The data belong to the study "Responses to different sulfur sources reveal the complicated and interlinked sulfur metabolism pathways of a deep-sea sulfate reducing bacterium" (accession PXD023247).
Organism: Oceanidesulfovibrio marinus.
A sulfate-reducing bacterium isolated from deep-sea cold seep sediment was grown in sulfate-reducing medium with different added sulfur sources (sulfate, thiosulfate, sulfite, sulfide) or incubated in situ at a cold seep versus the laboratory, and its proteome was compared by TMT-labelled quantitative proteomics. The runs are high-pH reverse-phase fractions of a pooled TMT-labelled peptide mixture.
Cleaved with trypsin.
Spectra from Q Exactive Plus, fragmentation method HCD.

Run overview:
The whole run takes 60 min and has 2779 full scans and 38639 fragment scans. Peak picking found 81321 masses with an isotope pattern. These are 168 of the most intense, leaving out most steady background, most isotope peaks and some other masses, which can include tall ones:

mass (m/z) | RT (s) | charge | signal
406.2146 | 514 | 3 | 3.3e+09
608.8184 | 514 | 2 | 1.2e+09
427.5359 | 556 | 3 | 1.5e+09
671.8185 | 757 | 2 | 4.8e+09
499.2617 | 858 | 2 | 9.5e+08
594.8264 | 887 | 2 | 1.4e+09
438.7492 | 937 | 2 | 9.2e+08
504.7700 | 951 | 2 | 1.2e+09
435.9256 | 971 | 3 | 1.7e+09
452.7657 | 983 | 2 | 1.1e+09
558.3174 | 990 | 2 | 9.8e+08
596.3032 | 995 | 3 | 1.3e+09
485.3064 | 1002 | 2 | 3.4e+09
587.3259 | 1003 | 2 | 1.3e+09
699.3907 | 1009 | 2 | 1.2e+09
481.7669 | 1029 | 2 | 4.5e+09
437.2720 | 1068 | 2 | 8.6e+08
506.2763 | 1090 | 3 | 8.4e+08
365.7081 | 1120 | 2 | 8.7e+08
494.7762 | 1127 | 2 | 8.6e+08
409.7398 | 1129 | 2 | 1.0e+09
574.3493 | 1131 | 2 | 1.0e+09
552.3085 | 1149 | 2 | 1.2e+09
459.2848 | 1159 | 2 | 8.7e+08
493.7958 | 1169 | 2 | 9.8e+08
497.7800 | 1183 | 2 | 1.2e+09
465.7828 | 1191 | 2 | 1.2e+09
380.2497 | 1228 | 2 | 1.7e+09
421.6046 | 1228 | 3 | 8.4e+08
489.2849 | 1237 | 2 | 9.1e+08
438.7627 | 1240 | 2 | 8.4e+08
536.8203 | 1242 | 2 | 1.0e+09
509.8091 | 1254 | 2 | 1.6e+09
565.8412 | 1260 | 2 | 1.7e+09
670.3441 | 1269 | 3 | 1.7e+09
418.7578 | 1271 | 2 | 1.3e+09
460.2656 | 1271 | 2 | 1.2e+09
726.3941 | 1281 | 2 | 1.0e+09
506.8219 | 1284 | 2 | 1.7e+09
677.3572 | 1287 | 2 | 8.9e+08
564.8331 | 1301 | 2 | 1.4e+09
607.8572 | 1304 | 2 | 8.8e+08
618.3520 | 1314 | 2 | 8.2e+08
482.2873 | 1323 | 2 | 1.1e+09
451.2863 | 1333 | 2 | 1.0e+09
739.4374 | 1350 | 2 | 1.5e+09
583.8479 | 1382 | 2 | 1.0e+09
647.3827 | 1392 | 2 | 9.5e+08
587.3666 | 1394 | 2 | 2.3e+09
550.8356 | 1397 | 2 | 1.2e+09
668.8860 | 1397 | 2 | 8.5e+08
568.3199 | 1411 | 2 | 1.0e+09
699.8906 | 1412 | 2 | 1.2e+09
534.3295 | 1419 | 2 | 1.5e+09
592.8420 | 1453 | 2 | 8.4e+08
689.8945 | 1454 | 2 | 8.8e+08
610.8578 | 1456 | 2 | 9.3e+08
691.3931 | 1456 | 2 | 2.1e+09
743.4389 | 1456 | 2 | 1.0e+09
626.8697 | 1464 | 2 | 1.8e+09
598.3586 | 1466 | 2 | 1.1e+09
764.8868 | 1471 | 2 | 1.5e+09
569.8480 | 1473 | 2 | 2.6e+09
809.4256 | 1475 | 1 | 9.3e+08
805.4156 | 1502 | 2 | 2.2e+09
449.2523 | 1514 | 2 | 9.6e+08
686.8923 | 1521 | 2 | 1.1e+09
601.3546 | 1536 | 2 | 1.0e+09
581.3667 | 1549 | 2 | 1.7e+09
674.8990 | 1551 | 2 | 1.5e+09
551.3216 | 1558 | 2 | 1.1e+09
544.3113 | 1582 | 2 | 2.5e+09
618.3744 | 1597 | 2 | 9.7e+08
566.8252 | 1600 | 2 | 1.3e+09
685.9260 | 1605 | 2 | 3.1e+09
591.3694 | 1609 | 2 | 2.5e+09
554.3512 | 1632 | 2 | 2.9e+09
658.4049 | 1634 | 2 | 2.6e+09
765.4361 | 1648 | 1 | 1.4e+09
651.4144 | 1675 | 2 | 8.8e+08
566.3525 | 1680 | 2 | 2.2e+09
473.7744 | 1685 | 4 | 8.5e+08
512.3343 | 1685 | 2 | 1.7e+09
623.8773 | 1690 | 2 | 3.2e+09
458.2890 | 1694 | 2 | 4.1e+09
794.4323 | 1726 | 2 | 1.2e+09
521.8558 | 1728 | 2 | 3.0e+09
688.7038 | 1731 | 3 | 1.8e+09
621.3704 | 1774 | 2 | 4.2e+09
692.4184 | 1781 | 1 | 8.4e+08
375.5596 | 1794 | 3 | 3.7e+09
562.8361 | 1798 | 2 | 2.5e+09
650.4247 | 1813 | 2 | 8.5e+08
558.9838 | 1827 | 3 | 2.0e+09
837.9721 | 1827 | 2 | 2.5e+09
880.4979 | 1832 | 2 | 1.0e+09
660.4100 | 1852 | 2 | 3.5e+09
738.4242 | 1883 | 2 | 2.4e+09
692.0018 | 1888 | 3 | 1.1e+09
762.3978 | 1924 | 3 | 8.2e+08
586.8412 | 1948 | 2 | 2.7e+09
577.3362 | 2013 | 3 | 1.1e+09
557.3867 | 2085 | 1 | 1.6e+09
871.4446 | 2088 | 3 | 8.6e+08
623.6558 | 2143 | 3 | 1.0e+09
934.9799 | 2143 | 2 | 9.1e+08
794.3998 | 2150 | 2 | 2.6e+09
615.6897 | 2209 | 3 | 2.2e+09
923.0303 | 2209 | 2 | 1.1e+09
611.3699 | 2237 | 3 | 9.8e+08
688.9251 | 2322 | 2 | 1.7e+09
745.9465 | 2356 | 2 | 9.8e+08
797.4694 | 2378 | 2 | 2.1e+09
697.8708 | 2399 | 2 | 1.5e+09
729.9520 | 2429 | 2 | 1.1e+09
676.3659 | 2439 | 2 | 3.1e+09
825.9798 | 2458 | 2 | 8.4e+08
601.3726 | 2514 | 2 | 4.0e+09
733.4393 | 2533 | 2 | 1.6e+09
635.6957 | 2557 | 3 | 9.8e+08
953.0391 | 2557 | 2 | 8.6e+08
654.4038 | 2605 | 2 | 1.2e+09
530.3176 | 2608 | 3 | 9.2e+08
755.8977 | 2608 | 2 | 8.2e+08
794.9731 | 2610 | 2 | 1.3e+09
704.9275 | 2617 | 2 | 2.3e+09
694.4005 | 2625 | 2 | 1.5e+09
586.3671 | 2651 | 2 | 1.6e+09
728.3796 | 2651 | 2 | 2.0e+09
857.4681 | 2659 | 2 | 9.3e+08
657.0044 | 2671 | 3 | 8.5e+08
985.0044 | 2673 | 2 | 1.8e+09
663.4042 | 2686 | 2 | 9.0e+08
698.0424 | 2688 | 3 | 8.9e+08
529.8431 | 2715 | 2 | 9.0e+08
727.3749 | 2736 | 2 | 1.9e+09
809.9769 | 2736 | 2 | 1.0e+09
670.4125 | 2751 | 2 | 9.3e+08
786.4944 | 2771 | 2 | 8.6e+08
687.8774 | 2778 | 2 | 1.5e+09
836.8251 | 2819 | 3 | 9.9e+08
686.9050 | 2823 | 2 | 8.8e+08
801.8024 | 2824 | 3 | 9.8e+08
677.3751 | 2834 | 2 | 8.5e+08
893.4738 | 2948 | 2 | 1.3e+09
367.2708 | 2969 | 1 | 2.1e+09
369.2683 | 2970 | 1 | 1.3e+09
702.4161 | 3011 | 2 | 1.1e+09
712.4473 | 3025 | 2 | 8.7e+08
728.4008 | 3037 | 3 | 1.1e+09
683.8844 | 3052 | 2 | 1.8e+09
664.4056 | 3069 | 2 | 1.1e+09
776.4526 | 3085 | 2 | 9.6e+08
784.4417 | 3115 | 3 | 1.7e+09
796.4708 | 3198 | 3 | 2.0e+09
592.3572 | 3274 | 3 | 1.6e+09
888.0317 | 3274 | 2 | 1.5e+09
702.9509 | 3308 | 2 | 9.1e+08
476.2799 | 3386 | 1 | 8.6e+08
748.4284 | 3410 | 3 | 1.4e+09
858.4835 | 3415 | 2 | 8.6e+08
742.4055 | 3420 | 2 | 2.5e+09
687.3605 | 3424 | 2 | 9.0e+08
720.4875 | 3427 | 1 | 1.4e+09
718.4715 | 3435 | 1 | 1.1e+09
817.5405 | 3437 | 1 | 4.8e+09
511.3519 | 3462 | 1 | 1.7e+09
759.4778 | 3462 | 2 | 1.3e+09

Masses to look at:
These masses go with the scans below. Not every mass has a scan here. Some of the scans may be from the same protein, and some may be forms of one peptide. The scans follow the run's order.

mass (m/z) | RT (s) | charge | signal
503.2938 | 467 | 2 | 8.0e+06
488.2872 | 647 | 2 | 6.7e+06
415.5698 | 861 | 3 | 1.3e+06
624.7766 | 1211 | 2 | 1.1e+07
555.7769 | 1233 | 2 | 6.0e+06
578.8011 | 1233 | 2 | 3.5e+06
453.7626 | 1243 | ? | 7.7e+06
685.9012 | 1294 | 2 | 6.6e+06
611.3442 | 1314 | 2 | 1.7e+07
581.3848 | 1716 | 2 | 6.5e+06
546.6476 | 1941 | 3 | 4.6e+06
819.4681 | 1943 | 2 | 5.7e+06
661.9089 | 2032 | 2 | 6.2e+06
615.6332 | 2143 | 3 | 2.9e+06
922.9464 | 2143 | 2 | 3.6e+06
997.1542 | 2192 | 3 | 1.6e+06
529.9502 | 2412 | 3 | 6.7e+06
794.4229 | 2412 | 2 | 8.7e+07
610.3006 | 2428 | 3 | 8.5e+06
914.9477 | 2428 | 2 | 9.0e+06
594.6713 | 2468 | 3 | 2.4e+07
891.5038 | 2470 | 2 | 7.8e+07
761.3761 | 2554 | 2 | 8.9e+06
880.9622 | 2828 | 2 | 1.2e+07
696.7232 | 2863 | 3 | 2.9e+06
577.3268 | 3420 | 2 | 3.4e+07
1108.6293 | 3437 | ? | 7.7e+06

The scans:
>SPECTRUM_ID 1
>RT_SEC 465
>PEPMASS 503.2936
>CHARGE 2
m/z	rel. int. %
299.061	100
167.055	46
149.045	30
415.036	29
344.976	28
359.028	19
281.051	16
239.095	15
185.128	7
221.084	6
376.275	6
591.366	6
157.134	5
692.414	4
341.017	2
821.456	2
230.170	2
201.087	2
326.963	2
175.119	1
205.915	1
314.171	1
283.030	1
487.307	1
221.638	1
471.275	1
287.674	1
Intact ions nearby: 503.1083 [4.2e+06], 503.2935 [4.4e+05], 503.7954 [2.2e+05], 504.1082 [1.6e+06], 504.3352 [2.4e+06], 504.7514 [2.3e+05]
Assignment: LAETSQK(+229.16)
Probability: 70%
Could also be: something else 30%
Protein: Multidrug efflux RND transporter permease subunit (E8L03_16125, A0ABX6NIG8), if the peptide is right
What each peak is:
- 185.13: b2+
- 376.28: y1+
- 591.37: y3+
- 157.13: a2+
- 692.41: y4+
- 821.46: y5+
- 230.17: whole tag
- 314.17: b3+
- 487.31: y2-NH3+

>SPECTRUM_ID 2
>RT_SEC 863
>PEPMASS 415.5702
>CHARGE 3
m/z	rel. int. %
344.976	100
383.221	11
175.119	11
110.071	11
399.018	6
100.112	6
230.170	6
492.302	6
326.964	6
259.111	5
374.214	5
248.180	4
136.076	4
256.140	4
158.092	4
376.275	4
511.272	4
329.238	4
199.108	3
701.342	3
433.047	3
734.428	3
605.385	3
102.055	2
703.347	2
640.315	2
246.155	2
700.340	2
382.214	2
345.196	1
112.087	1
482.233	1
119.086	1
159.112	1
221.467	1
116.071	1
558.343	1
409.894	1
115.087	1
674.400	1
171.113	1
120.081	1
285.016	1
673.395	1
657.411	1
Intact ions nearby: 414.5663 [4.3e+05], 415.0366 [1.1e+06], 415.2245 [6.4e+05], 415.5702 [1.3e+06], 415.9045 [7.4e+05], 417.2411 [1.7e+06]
Assignment: (+229.16)-VYIEHQAR
Probability: 99%
Protein: Formate dehydrogenase-N subunit alpha (fdnG, A0A6P1ZH23)
What each peak is:
- 175.12: y1+
- 110.07: H immonium
- 230.17: whole tag
- 492.30: b2+
- 374.21: y3+
- 136.08: Y immonium
- 256.14: y4++
- 158.09: y1-NH3+
- 511.27: y4+
- 329.24: b1+
- 734.43: b4+
- 605.39: b3+
- 102.06: E immonium
- 640.32: y5+
- 246.16: y2+
- 112.09: R-NH3 immonium
- 409.89: precursor-NH3+++

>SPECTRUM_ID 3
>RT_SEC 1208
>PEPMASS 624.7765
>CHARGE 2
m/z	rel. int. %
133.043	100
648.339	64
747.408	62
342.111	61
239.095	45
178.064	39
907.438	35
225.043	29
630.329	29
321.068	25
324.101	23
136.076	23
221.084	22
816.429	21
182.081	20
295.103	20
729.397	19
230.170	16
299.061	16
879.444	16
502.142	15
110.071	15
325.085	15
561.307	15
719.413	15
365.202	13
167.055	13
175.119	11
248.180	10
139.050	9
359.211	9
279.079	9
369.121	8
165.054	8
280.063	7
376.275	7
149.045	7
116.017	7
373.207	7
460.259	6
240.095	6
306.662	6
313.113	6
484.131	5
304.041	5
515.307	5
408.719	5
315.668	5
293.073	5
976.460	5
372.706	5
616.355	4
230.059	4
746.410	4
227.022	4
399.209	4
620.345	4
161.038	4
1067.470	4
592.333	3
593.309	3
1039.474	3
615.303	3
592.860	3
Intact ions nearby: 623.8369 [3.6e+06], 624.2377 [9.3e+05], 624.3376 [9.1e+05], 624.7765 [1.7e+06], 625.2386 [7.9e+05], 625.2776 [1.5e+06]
Assignment: (+229.16)-ETTSVC(+57.02)C(+57.02)Y
Probability: 99%
Protein: Formate dehydrogenase-N subunit alpha (fdnG, A0A6P1ZH23)
What each peak is:
- 133.04: C(cam) immonium
- 648.34: b4+
- 747.41: b5+
- 342.11: y2+
- 907.44: b6+
- 630.33: b4-H2O+
- 324.10: y2-H2O+
- 136.08: Y immonium
- 182.08: y1+
- 729.40: b5-H2O+
- 230.17: whole tag
- 879.44: a6+
- 502.14: y3+
- 561.31: b3+
- 719.41: a5+
- 359.21: b1+
- 460.26: b2+
- 484.13: y3-H2O+
- 620.35: a4+
- 1067.47: b7+
- 1039.47: a7+

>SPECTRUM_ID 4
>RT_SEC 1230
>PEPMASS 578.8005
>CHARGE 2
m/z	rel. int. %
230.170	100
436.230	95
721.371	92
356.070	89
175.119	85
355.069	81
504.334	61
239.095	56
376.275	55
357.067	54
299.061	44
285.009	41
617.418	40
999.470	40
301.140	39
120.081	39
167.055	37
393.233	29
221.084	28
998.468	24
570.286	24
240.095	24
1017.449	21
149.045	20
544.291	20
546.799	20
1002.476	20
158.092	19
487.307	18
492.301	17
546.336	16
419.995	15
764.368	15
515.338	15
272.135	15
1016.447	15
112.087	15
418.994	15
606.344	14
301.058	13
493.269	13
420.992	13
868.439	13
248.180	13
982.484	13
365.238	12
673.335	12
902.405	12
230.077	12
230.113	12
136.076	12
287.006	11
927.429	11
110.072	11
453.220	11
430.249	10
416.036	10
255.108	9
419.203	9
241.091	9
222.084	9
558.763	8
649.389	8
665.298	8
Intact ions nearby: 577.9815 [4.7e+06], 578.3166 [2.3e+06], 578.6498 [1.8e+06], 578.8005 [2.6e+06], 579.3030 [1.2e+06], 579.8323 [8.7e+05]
Assignment: (+229.16)-YVNDFNR
Probability: 99%
Protein: Multidrug efflux RND transporter permease subunit (E8L03_16125, A0ABX6NIG8)
What each peak is:
- 230.17: whole tag
- 436.23: y3+
- 721.37: b4+
- 175.12: y1+
- 120.08: F immonium
- 393.23: b1+
- 570.29: precursor-NH3++
- 158.09: y1-NH3+
- 492.30: b2+
- 764.37: y6+
- 272.14: y2-NH3+
- 112.09: R-NH3 immonium
- 606.34: b3+
- 868.44: b5+
- 982.48: b6+
- 365.24: a1+
- 136.08: Y immonium
- 419.20: y3-NH3+
- 665.30: y5+

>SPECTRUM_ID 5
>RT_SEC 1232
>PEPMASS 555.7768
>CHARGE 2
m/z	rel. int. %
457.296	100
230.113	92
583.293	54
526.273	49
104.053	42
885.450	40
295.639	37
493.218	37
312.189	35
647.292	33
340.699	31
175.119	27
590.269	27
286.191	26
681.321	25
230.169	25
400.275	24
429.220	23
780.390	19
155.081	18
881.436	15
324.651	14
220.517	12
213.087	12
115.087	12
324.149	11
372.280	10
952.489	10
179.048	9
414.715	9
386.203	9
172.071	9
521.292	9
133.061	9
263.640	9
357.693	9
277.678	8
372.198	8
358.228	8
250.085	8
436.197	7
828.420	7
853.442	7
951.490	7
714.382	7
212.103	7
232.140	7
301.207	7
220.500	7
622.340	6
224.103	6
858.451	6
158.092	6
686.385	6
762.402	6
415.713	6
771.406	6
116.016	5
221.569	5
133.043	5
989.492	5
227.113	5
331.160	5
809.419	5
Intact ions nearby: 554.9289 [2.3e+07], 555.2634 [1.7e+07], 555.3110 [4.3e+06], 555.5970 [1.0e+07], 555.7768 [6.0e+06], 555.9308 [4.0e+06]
Assignment: (+229.16)-GAYC(+57.02)VTPN
Probability: 98%
Protein: D-glycero-beta-D-manno-heptose-7-phosphate kinase (rfaE1, A0ABX6NK64)
What each peak is:
- 230.11: y2+
- 681.32: b4+
- 230.17: whole tag
- 780.39: b5+
- 881.44: b6+
- 213.09: y2-NH3+
- 521.29: b3+
- 133.06: y1+
- 358.23: b2+
- 853.44: a6+
- 212.10: y2-H2O+
- 133.04: C(cam) immonium
- 331.16: y3+

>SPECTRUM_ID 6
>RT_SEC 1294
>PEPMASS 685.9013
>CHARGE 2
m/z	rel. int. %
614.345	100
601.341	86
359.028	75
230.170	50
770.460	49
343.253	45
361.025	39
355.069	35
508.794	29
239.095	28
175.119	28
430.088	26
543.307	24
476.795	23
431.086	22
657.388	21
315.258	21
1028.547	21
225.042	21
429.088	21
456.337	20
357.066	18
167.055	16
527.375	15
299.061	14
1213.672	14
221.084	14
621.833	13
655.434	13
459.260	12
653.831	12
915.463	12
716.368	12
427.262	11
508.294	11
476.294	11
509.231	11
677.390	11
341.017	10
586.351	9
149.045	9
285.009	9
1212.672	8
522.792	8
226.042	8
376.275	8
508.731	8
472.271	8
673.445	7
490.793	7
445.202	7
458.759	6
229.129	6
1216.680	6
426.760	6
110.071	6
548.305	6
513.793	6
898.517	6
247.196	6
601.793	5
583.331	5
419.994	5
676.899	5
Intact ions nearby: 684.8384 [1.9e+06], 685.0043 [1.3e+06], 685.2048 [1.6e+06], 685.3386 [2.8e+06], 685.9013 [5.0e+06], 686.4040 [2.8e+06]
Assignment: (+229.16)-IIAQN(+0.98)QQVAR
Probability: 99%
Protein: D-glycero-beta-D-manno-heptose-7-phosphate kinase (rfaE1, A0ABX6NK64)
What each peak is:
- 601.34: y5+
- 230.17: whole tag
- 770.46: b5+
- 343.25: b1+
- 175.12: y1+
- 315.26: a1+
- 1028.55: y9+
- 456.34: b2+
- 527.38: b3+
- 655.43: b4+
- 915.46: y8+
- 716.37: y6+
- 677.39: precursor-NH3++
- 229.13: y2-NH3+
- 898.52: b6+
- 676.90: precursor-H2O++

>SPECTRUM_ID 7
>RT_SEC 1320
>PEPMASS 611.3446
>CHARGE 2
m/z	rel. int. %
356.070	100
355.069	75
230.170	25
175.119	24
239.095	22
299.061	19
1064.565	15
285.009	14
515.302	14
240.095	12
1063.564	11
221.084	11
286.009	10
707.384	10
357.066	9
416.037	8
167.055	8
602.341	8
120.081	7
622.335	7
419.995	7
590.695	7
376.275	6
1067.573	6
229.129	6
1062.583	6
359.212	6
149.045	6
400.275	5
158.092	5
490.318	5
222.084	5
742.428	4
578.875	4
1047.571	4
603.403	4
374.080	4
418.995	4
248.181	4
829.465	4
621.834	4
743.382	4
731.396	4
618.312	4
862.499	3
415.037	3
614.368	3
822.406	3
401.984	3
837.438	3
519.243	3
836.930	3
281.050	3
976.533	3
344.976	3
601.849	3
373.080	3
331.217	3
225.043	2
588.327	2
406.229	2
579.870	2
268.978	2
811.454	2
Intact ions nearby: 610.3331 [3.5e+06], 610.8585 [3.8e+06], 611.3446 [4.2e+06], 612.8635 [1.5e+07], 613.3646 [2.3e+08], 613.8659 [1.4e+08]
Assignment: unidentified

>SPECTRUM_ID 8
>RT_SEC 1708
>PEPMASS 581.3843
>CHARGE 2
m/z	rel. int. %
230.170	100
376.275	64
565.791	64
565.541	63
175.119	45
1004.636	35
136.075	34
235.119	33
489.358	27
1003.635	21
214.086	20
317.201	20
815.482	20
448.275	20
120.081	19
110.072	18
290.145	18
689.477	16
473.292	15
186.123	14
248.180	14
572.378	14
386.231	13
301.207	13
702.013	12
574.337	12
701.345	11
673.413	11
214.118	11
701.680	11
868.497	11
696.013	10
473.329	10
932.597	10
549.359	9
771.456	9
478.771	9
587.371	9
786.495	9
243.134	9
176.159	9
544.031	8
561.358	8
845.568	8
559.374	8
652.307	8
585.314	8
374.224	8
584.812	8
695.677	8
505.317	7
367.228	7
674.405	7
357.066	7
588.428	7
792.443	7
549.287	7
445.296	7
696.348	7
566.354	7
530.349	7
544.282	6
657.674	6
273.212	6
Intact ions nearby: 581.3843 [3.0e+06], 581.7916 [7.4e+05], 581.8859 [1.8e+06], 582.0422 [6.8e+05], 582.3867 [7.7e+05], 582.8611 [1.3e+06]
Assignment: (+229.16)-SGVTVLK(+229.16)
Probability: 99%
Protein: Multidrug efflux RND transporter permease subunit (E8L03_16125, A0ABX6NIG8)
What each peak is:
- 230.17: whole tag
- 376.28: y1+
- 489.36: y2+
- 317.20: b1+
- 689.48: y4+
- 473.29: b3+
- 572.38: precursor-H2O++
- 574.34: b4+
- 673.41: b5+
- 786.50: b6+
- 845.57: y6+
- 374.22: b2+
- 588.43: y3+
- 445.30: a3+

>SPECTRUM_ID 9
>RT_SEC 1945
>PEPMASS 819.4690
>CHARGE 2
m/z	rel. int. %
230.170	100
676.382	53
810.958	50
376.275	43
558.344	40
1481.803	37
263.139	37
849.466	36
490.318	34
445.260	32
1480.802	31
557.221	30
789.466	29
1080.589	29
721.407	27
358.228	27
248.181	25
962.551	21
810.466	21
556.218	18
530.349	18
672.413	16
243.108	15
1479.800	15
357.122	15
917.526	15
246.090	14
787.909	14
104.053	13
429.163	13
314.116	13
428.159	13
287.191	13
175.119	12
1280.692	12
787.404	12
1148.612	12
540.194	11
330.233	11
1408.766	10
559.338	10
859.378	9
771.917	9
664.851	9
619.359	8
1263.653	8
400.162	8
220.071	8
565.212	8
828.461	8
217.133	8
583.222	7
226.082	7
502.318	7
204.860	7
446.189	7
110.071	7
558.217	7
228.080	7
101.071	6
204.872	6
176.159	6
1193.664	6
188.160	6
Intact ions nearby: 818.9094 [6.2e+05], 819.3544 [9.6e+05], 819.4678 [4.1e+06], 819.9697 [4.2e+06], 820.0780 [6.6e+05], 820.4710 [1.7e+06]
Assignment: (+229.16)-GASIYQLGENK(+229.16)
Probability: 99%
Protein: Formate dehydrogenase-N subunit alpha (fdnG, A0A6P1ZH23)
What each peak is:
- 230.17: whole tag
- 676.38: y4+
- 810.96: precursor-NH3++
- 376.28: y1+
- 558.34: b4+
- 849.47: b6+
- 490.32: y2+
- 445.26: b3+
- 789.47: y5+
- 1080.59: y7+
- 721.41: b5+
- 358.23: b2+
- 962.55: b7+
- 810.47: precursor-H2O++
- 530.35: a4+
- 917.53: y6+
- 287.19: b1+
- 1280.69: y9+
- 1148.61: b9+
- 330.23: a2+
- 619.36: y3+
- 101.07: Q immonium
- 1193.66: y8+

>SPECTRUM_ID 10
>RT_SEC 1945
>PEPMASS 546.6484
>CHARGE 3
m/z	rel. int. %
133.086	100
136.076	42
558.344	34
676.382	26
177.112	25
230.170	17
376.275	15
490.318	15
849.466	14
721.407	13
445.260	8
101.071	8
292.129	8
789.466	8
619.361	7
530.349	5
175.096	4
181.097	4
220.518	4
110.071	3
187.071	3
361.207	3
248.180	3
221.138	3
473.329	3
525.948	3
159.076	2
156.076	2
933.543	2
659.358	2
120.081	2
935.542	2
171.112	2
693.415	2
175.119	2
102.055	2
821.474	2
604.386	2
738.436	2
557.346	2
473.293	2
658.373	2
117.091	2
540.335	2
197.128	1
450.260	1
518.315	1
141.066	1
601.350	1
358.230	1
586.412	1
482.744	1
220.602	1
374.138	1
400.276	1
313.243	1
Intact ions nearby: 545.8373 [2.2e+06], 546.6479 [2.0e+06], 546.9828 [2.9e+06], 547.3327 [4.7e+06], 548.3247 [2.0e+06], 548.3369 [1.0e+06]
The same neutral mass as scan 9, in a different charge state and at about the same time. Recurring here: scan 9's b4+, b5+, b6+, y1+, y2+, y3+, y4+ and y5+.
Assignment: (+229.16)-GASIYQLGENK(+229.16)
Probability: 99%
Protein: Formate dehydrogenase-N subunit alpha (fdnG, A0A6P1ZH23)
What each peak is:
- 136.08: Y immonium
- 558.34: b4+
- 676.38: y4+
- 230.17: whole tag
- 376.28: y1+
- 490.32: y2+
- 849.47: b6+
- 721.41: b5+
- 445.26: b3+
- 101.07: Q immonium
- 292.13: internal-YQ
- 789.47: y5+
- 619.36: y3+
- 530.35: a4+
- 187.07: internal-GE
- 159.08: internal-AS
- 659.36: y4-NH3+
- 171.11: internal-LG
- 693.42: a5+
- 102.06: E immonium
- 821.47: a6+
- 473.29: y2-NH3+
- 658.37: y4-H2O+
- 540.34: b4-H2O+
- 450.26: y6-H2O++
- 141.07: internal-AS-H2O
- 601.35: y3-H2O+
- 358.23: b2+

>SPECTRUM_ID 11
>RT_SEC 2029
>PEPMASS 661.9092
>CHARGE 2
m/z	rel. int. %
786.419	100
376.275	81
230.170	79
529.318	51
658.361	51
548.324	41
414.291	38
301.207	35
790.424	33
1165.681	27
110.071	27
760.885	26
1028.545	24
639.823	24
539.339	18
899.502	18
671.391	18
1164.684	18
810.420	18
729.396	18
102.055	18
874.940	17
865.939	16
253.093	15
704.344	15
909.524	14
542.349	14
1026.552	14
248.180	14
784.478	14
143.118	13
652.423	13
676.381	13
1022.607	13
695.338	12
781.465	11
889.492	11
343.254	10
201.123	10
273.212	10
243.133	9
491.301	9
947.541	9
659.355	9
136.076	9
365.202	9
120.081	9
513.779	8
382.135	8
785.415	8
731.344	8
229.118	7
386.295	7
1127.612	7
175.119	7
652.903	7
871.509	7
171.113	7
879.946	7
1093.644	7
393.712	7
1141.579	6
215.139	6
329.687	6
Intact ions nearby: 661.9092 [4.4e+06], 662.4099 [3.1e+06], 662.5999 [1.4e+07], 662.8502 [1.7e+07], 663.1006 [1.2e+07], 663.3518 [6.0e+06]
Assignment: (+229.16)-AIQELYK(+229.16)
Probability: 99%
Protein: Formate dehydrogenase-N subunit alpha (fdnG, A0A6P1ZH23)
What each peak is:
- 376.28: y1+
- 230.17: whole tag
- 414.29: b2+
- 301.21: b1+
- 539.34: y2+
- 671.39: b4+
- 102.06: E immonium
- 909.52: y5+
- 542.35: b3+
- 784.48: b5+
- 652.42: y3+
- 1022.61: y6+
- 781.47: y4+
- 273.21: a1+
- 947.54: b6+
- 136.08: Y immonium
- 386.30: a2+
- 652.90: precursor-H2O++

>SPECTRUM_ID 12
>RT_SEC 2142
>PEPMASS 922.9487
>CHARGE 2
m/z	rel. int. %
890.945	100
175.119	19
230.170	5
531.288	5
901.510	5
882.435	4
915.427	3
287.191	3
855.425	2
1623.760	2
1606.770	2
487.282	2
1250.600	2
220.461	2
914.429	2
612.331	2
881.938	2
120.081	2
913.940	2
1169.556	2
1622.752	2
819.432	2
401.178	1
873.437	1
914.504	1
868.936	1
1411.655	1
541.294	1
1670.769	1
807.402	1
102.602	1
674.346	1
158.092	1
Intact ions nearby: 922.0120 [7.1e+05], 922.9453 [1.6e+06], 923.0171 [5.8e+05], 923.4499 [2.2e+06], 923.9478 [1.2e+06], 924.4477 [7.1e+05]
Assignment: (+229.16)-GM(+15.99)GNAGGFTFELQDR
Probability: 90%
Protein: Multidrug efflux RND transporter permease subunit (E8L03_16125, A0ABX6NIG8)
What each peak is:
- 890.95: precursor-CH4SO++
- 175.12: y1+
- 230.17: whole tag
- 531.29: y4+
- 287.19: b1+
- 1606.77: b14-CH4SO+
- 1250.60: b11-CH4SO+
- 914.43: precursor-NH3++
- 612.33: b5-CH4SO+
- 120.08: F immonium
- 913.94: precursor-H2O++
- 1169.56: y10+
- 401.18: y3-NH3+
- 873.44: b8-CH4SO+
- 1411.66: y13+
- 541.29: b4-CH4SO+
- 1670.77: b14+
- 807.40: y6+
- 158.09: y1-NH3+

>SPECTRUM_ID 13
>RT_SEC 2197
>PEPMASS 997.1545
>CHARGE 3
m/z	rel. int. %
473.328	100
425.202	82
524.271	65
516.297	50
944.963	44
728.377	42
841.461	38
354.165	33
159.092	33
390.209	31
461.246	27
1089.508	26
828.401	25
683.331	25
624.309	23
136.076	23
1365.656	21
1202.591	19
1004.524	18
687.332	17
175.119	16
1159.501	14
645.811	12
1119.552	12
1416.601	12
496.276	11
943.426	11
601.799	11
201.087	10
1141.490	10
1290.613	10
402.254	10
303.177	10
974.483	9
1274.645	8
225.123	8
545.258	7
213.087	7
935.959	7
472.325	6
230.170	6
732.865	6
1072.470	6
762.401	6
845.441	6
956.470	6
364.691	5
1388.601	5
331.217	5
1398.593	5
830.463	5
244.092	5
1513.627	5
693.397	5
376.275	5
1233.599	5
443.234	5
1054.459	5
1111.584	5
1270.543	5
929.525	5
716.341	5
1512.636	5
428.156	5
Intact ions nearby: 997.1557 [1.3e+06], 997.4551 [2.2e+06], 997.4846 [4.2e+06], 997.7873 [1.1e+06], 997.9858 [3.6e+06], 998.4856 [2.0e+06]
Assignment: (+229.16)-ETTSVC(+57.02)C(+57.02)YC(+57.02)AVGC(+57.02)GLIVHTDTK(+229.16)
Probability: 50%
Could also be: something else 50%
Protein: Formate dehydrogenase-N subunit alpha (fdnG, A0A6P1ZH23), if the peptide is right
What each peak is:
- 136.08: Y immonium
- 230.17: whole tag
- 331.22: a1+
- 830.46: y5+
- 693.40: y4+
- 376.28: y1+
- 929.53: y6+

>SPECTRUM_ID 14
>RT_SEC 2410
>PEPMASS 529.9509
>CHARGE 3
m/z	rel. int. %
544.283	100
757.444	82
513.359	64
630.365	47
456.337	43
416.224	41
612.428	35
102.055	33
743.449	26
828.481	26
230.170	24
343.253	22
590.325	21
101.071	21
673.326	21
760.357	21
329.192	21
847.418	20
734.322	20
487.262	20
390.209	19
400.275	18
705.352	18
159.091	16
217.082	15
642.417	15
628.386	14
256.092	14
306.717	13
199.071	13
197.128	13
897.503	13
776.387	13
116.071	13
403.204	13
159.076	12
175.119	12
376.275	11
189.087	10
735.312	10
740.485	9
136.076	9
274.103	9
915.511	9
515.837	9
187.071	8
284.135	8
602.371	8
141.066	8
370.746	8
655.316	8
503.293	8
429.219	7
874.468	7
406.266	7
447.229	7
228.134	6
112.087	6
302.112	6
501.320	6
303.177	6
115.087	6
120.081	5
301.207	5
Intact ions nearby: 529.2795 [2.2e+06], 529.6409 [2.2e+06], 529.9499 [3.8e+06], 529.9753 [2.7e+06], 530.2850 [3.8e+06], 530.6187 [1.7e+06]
Assignment: (+229.16)-LLWDASEGASGRP
Probability: 99%
Protein: MerR family transcriptional regulator (DQK91_14945, A0A6P1ZEB9)
What each peak is:
- 544.28: y6+
- 757.44: b4+
- 456.34: b2+
- 416.22: y4+
- 102.06: E immonium
- 828.48: b5+
- 230.17: whole tag
- 343.25: b1+
- 673.33: y7+
- 760.36: y8+
- 329.19: y3+
- 487.26: y5+
- 159.09: W immonium
- 217.08: internal-SE
- 642.42: b3+
- 256.09: internal-DAS-H2O
- 199.07: internal-SE-H2O
- 897.50: b6-H2O+
- 116.07: y1+
- 159.08: internal-AS
- 189.09: internal-SE-CO
- 274.10: internal-DAS
- 915.51: b6+
- 187.07: internal-DA
- 141.07: internal-AS-H2O
- 655.32: y7-H2O+
- 112.09: R-NH3 immonium
- 302.11: internal-WD

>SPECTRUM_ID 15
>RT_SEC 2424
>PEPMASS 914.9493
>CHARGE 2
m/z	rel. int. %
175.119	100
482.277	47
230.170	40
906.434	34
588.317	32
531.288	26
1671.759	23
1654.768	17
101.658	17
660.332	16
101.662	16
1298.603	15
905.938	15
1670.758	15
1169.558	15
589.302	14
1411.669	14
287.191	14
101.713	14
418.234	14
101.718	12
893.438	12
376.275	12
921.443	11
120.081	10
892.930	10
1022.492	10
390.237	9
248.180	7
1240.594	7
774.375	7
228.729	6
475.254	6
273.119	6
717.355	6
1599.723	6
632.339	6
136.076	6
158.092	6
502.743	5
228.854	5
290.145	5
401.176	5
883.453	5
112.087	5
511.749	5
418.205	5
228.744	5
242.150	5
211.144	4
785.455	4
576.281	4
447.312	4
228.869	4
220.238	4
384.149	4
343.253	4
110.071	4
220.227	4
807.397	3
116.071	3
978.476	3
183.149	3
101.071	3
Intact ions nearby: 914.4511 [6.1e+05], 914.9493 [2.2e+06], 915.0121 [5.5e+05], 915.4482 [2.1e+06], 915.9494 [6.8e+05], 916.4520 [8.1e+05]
Relative to scan 12, this peptide measures about 16.00 Da lighter. Recurring here: that scan's b1+, y1+, y4+ and y6+. Shifted by that mass: that scan's b14+ to 1654.77.
Assignment: (+229.16)-GMGNAGGFTFELQDR
Probability: 99%
Protein: Multidrug efflux RND transporter permease subunit (E8L03_16125, A0ABX6NIG8)
What each peak is:
- 175.12: y1+
- 230.17: whole tag
- 906.43: precursor-NH3++
- 531.29: y4+
- 1654.77: b14+
- 660.33: b5+
- 1298.60: b11+
- 905.94: precursor-H2O++
- 1169.56: b10+
- 287.19: b1+
- 418.23: b2+
- 921.44: b8+
- 120.08: F immonium
- 1022.49: b9+
- 390.24: a2+
- 1240.59: y11+
- 774.38: b7+
- 475.25: b3+
- 273.12: y2-NH3+
- 717.36: b6+
- 632.34: a5+
- 158.09: y1-NH3+
- 290.15: y2+
- 401.18: y3-NH3+
- 112.09: R-NH3 immonium
- 418.21: y3+
- 242.15: internal-LQ
- 576.28: y10-H2O++
- 807.40: y6+
- 101.07: Q immonium

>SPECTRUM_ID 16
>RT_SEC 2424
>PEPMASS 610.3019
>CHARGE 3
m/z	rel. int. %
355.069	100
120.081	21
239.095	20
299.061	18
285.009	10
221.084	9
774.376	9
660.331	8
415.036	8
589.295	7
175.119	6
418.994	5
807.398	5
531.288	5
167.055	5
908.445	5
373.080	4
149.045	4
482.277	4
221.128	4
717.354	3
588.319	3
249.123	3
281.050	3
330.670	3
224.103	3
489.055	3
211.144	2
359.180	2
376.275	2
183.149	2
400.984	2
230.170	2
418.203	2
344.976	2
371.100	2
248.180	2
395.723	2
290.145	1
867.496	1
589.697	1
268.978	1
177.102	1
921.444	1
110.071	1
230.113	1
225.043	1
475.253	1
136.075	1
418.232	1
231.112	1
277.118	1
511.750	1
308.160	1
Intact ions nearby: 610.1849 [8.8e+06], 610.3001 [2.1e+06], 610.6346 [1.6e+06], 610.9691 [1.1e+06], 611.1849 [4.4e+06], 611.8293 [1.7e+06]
Same neutral mass as scan 15, at another charge and at about the same time. The peaks in common include scan 15's b6+, b7+, b8+, y1+, y2+, y3+, y4+ and y6+.
Assignment: (+229.16)-GMGNAGGFTFELQDR
Probability: 99%
Protein: Multidrug efflux RND transporter permease subunit (E8L03_16125, A0ABX6NIG8)
What each peak is:
- 120.08: F immonium
- 774.38: b7+
- 660.33: b5+
- 589.30: b4+
- 175.12: y1+
- 807.40: y6+
- 531.29: y4+
- 908.45: y7+
- 717.35: b6+
- 330.67: y5++
- 230.17: whole tag
- 418.20: y3+
- 290.15: y2+
- 921.44: b8+
- 475.25: b3+
- 418.23: b2+

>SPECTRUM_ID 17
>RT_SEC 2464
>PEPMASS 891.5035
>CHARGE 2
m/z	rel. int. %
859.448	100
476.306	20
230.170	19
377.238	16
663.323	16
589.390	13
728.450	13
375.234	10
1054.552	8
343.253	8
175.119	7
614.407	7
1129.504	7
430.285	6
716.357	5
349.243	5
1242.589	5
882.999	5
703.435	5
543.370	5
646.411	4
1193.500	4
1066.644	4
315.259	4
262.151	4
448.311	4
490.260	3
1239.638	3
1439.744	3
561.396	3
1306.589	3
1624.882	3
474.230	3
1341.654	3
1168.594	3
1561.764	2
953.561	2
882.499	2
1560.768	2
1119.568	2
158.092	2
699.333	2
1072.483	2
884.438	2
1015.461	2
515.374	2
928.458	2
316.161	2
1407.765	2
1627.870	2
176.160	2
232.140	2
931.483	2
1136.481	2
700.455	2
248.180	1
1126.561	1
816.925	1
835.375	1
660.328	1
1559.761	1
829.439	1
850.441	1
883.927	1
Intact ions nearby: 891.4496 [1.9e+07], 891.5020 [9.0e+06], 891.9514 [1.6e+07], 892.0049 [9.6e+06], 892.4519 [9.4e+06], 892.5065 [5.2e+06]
Assignment: (+229.16)-LSLANPQLPEDVTR
Probability: 99%
Protein: Multidrug efflux RND transporter permease subunit (E8L03_16125, A0ABX6NIG8)
What each peak is:
- 230.17: whole tag
- 728.45: b5+
- 375.23: y3+
- 1054.55: y9+
- 343.25: b1+
- 175.12: y1+
- 614.41: b4+
- 430.29: b2+
- 716.36: y6+
- 543.37: b3+
- 1066.64: b8+
- 315.26: a1+
- 490.26: y4+
- 1239.64: y11+
- 1439.74: y13+
- 1168.59: y10+
- 953.56: b7+
- 882.50: precursor-H2O++
- 158.09: y1-NH3+
- 699.33: y6-NH3+
- 515.37: a3+
- 1407.77: b11+
- 700.46: a5+
- 829.44: y7+
Probably mixed in: (+229.16)-FVIGGPM(+15.99)GDC(+57.02)GLTGR, 2+, precursor 891.45. Ions: y2+ 232.14, b2+ 476.31, b3+ 589.39, b4+ 646.41, y6+ 663.32, b5+ 703.44, y8+ 835.38, b9+ 1119.57, y11+ 1136.48, y12+ 1193.50, y13+ 1306.59

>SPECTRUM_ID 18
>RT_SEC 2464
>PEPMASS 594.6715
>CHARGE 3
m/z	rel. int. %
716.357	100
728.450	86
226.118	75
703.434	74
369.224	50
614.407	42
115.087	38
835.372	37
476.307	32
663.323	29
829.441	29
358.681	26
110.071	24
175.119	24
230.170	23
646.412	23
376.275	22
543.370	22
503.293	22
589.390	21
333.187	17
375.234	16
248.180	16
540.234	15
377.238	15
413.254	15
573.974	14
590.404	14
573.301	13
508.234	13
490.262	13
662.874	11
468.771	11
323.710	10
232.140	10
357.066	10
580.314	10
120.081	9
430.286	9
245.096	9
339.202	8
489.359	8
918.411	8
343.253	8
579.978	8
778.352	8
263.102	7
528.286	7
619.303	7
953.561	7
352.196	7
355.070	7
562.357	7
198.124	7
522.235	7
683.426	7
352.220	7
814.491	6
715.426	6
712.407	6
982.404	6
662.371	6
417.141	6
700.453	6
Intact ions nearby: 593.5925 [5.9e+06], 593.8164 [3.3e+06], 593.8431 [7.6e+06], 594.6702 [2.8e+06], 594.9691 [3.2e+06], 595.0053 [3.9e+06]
The same neutral mass as scan 17, in a different charge state and at about the same time. Shared peaks include scan 17's b4+, b5+, b7+, y1+, y3+, y4+, y6+ and y7+.
Assignment: (+229.16)-LSLANPQLPEDVTR
Probability: 99%
Protein: Multidrug efflux RND transporter permease subunit (E8L03_16125, A0ABX6NIG8)
What each peak is:
- 716.36: y6+
- 728.45: b5+
- 614.41: b4+
- 829.44: y7+
- 358.68: y6++
- 175.12: y1+
- 230.17: whole tag
- 543.37: b3+
- 375.23: y3+
- 490.26: y4+
- 430.29: b2+
- 339.20: internal-PQL
- 343.25: b1+
- 619.30: y5+
- 953.56: b7+
- 700.45: a5+
Probably mixed in: (+229.16)-FVIGGPM(+15.99)GDC(+57.02)GLTGR, 3+, precursor 594.63. Ions: y2+ 232.14, y3+ 333.19, b2+ 476.31, y5+ 503.29, b3+ 589.39, b4+ 646.41, y6+ 663.32, b5+ 703.43, y7+ 778.35, y8+ 835.37, y9+ 982.40

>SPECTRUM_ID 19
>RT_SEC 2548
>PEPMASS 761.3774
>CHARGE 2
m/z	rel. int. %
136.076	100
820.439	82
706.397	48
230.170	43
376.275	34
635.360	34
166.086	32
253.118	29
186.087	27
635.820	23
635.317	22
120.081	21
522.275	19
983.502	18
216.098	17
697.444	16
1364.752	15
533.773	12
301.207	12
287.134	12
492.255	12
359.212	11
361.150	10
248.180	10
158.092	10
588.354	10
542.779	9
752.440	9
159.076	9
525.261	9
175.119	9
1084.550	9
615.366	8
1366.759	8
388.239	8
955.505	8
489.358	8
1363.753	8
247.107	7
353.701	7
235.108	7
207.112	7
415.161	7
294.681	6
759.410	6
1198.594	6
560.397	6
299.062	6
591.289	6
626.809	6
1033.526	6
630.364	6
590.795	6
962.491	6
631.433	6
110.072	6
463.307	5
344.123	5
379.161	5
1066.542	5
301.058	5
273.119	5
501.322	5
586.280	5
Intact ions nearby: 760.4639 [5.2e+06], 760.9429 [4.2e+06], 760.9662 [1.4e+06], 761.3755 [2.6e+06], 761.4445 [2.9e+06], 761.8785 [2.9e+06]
Assignment: (+229.16)-EYLANYTNASF
Probability: 99%
Protein: Formate dehydrogenase-N subunit alpha (fdnG, A0A6P1ZH23)
What each peak is:
- 136.08: Y immonium
- 820.44: b5+
- 706.40: b4+
- 230.17: whole tag
- 635.36: b3+
- 166.09: y1+
- 253.12: y2+
- 186.09: internal-AN
- 120.08: F immonium
- 522.28: b2+
- 983.50: b6+
- 216.10: internal-TN
- 287.13: internal-TNA
- 359.21: b1+
- 361.15: internal-NYT-H2O
- 158.09: internal-AN-CO
- 159.08: internal-AS
- 1084.55: b7+
- 955.51: a6+
- 235.11: y2-H2O+
- 1198.59: b8+
- 379.16: internal-NYT
- 1066.54: b7-H2O+
- 273.12: internal-NAS

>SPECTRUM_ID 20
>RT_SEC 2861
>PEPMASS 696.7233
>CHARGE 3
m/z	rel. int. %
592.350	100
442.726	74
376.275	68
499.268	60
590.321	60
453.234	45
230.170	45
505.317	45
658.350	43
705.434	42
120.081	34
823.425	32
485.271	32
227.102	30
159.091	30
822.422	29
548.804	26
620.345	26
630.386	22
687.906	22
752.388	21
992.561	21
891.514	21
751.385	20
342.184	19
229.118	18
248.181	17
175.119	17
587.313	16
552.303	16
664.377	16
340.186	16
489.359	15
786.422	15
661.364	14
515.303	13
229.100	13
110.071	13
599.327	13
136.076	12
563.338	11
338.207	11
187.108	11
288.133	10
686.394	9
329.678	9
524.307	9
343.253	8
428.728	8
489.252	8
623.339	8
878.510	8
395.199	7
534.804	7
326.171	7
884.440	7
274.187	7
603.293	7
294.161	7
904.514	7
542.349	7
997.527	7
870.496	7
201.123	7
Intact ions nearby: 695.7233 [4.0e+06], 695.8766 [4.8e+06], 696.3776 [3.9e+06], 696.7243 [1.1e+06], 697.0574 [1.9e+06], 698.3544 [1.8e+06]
Assignment: (+229.16)-YGHAPEIVTWLSEK(+229.16)
Probability: 99%
Protein: D-glycero-beta-D-manno-heptose-7-phosphate kinase (rfaE1, A0ABX6NK64)
What each peak is:
- 592.35: y3+
- 442.73: b6++
- 376.28: y1+
- 499.27: b7++
- 590.32: b9-H2O++
- 230.17: whole tag
- 505.32: y2+
- 658.35: b4+
- 705.43: y4+
- 227.10: internal-PE
- 159.09: W immonium
- 548.80: b8++
- 992.56: y6+
- 891.51: y5+
- 587.31: b3+
- 340.19: internal-PEI
- 110.07: H immonium
- 599.33: b9++
- 136.08: Y immonium
- 288.13: internal-TW
- 329.68: b4++
- 884.44: b6+
- 294.16: b3++
- 997.53: b7+
- 201.12: internal-VT

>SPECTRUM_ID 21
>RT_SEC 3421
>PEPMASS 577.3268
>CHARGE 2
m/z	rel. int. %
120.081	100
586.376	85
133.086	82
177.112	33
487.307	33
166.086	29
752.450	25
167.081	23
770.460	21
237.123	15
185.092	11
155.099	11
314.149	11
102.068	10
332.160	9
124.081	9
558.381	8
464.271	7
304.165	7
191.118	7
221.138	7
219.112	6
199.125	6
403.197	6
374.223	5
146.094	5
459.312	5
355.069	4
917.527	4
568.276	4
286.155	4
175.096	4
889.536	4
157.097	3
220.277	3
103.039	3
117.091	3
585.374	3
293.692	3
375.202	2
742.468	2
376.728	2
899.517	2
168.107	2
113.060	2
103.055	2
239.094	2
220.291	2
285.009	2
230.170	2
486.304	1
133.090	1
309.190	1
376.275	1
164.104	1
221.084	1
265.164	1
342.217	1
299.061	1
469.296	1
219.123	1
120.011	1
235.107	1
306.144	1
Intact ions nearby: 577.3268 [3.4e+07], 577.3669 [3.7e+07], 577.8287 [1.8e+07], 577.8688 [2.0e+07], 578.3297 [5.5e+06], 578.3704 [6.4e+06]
Assignment: (+229.16)-GSLVPSFAF
Probability: 99%
Protein: Formate dehydrogenase-N subunit alpha (fdnG, A0A6P1ZH23)
What each peak is:
- 120.08: F immonium
- 586.38: b4+
- 487.31: b3+
- 166.09: y1+
- 752.45: b6-H2O+
- 167.08: internal-PS-H2O
- 770.46: b6+
- 237.12: y2+
- 185.09: internal-PS
- 314.15: internal-PSF-H2O
- 332.16: internal-PSF
- 558.38: a4+
- 219.11: y2-H2O+
- 403.20: internal-PSFA
- 374.22: b2+
- 459.31: a3+
- 917.53: b7+
- 568.28: y5+
- 889.54: a7+
- 157.10: internal-PS-CO
- 742.47: a6+
- 899.52: b7-H2O+
- 230.17: whole tag
- 469.30: b3-H2O+
- 235.11: internal-SF
- 306.14: internal-SFA

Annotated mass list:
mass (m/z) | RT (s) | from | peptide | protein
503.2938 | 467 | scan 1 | LAETSQK(+229.16) (uncertain) | Multidrug efflux RND transporter permease subunit (A0ABX6NIG8), if the peptide is right
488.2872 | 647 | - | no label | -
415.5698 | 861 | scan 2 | (+229.16)-VYIEHQAR | fdnG
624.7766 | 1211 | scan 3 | (+229.16)-ETTSVC(+57.02)C(+57.02)Y | fdnG
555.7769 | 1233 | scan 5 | (+229.16)-GAYC(+57.02)VTPN | rfaE1
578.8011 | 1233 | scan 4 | (+229.16)-YVNDFNR | Multidrug efflux RND transporter permease subunit (A0ABX6NIG8)
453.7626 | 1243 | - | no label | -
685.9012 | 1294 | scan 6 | (+229.16)-IIAQN(+0.98)QQVAR | rfaE1
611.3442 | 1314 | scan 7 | no label | -
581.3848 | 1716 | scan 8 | (+229.16)-SGVTVLK(+229.16) | Multidrug efflux RND transporter permease subunit (A0ABX6NIG8)
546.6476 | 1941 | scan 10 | (+229.16)-GASIYQLGENK(+229.16) | fdnG
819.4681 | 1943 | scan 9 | (+229.16)-GASIYQLGENK(+229.16) | fdnG
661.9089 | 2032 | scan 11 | (+229.16)-AIQELYK(+229.16) | fdnG
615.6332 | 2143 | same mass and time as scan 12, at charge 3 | (+229.16)-GM(+15.99)GNAGGFTFELQDR | Multidrug efflux RND transporter permease subunit (A0ABX6NIG8)
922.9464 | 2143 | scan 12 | (+229.16)-GM(+15.99)GNAGGFTFELQDR | Multidrug efflux RND transporter permease subunit (A0ABX6NIG8)
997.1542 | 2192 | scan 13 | (+229.16)-ETTSVC(+57.02)C(+57.02)YC(+57.02)AVGC(+57.02)GLIVHTDTK(+229.16) (only a guess) | fdnG, if the peptide is right
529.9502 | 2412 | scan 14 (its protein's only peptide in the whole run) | (+229.16)-LLWDASEGASGRP | MerR family transcriptional regulator (A0A6P1ZEB9) (rests on one peptide)
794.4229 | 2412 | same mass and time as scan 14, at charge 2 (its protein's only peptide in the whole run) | (+229.16)-LLWDASEGASGRP | MerR family transcriptional regulator (A0A6P1ZEB9) (rests on one peptide)
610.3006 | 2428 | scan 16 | (+229.16)-GMGNAGGFTFELQDR | Multidrug efflux RND transporter permease subunit (A0ABX6NIG8)
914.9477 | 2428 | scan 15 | (+229.16)-GMGNAGGFTFELQDR | Multidrug efflux RND transporter permease subunit (A0ABX6NIG8)
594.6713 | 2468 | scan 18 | (+229.16)-LSLANPQLPEDVTR | Multidrug efflux RND transporter permease subunit (A0ABX6NIG8)
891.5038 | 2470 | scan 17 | (+229.16)-LSLANPQLPEDVTR | Multidrug efflux RND transporter permease subunit (A0ABX6NIG8)
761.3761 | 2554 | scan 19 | (+229.16)-EYLANYTNASF | fdnG
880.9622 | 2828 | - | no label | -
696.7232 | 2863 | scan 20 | (+229.16)-YGHAPEIVTWLSEK(+229.16) | rfaE1
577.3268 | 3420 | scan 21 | (+229.16)-GSLVPSFAF | fdnG
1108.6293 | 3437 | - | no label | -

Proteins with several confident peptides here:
- Scans 2, 3, 9, 10, 11, 19 and 21: 6 peptides of Formate dehydrogenase-N subunit alpha (fdnG, A0A6P1ZH23). These scans cover residues 47-54, 92-102, 184-191, 296-306, 650-656 and 707-715 of its 1004 residues. Scan 13 may belong here too.
- Scans 4, 8, 12, 15, 16, 17 and 18: 4 peptides of Multidrug efflux RND transporter permease subunit (E8L03_16125, A0ABX6NIG8). These scans cover residues 111-131, 672-686 and 756-762 of its 1078 residues. Scan 1 may belong here too.
- Scans 5, 6 and 20: 3 peptides of D-glycero-beta-D-manno-heptose-7-phosphate kinase (rfaE1, A0ABX6NK64). These scans cover residues 119-128, 204-211 and 332-345 of its 350 residues.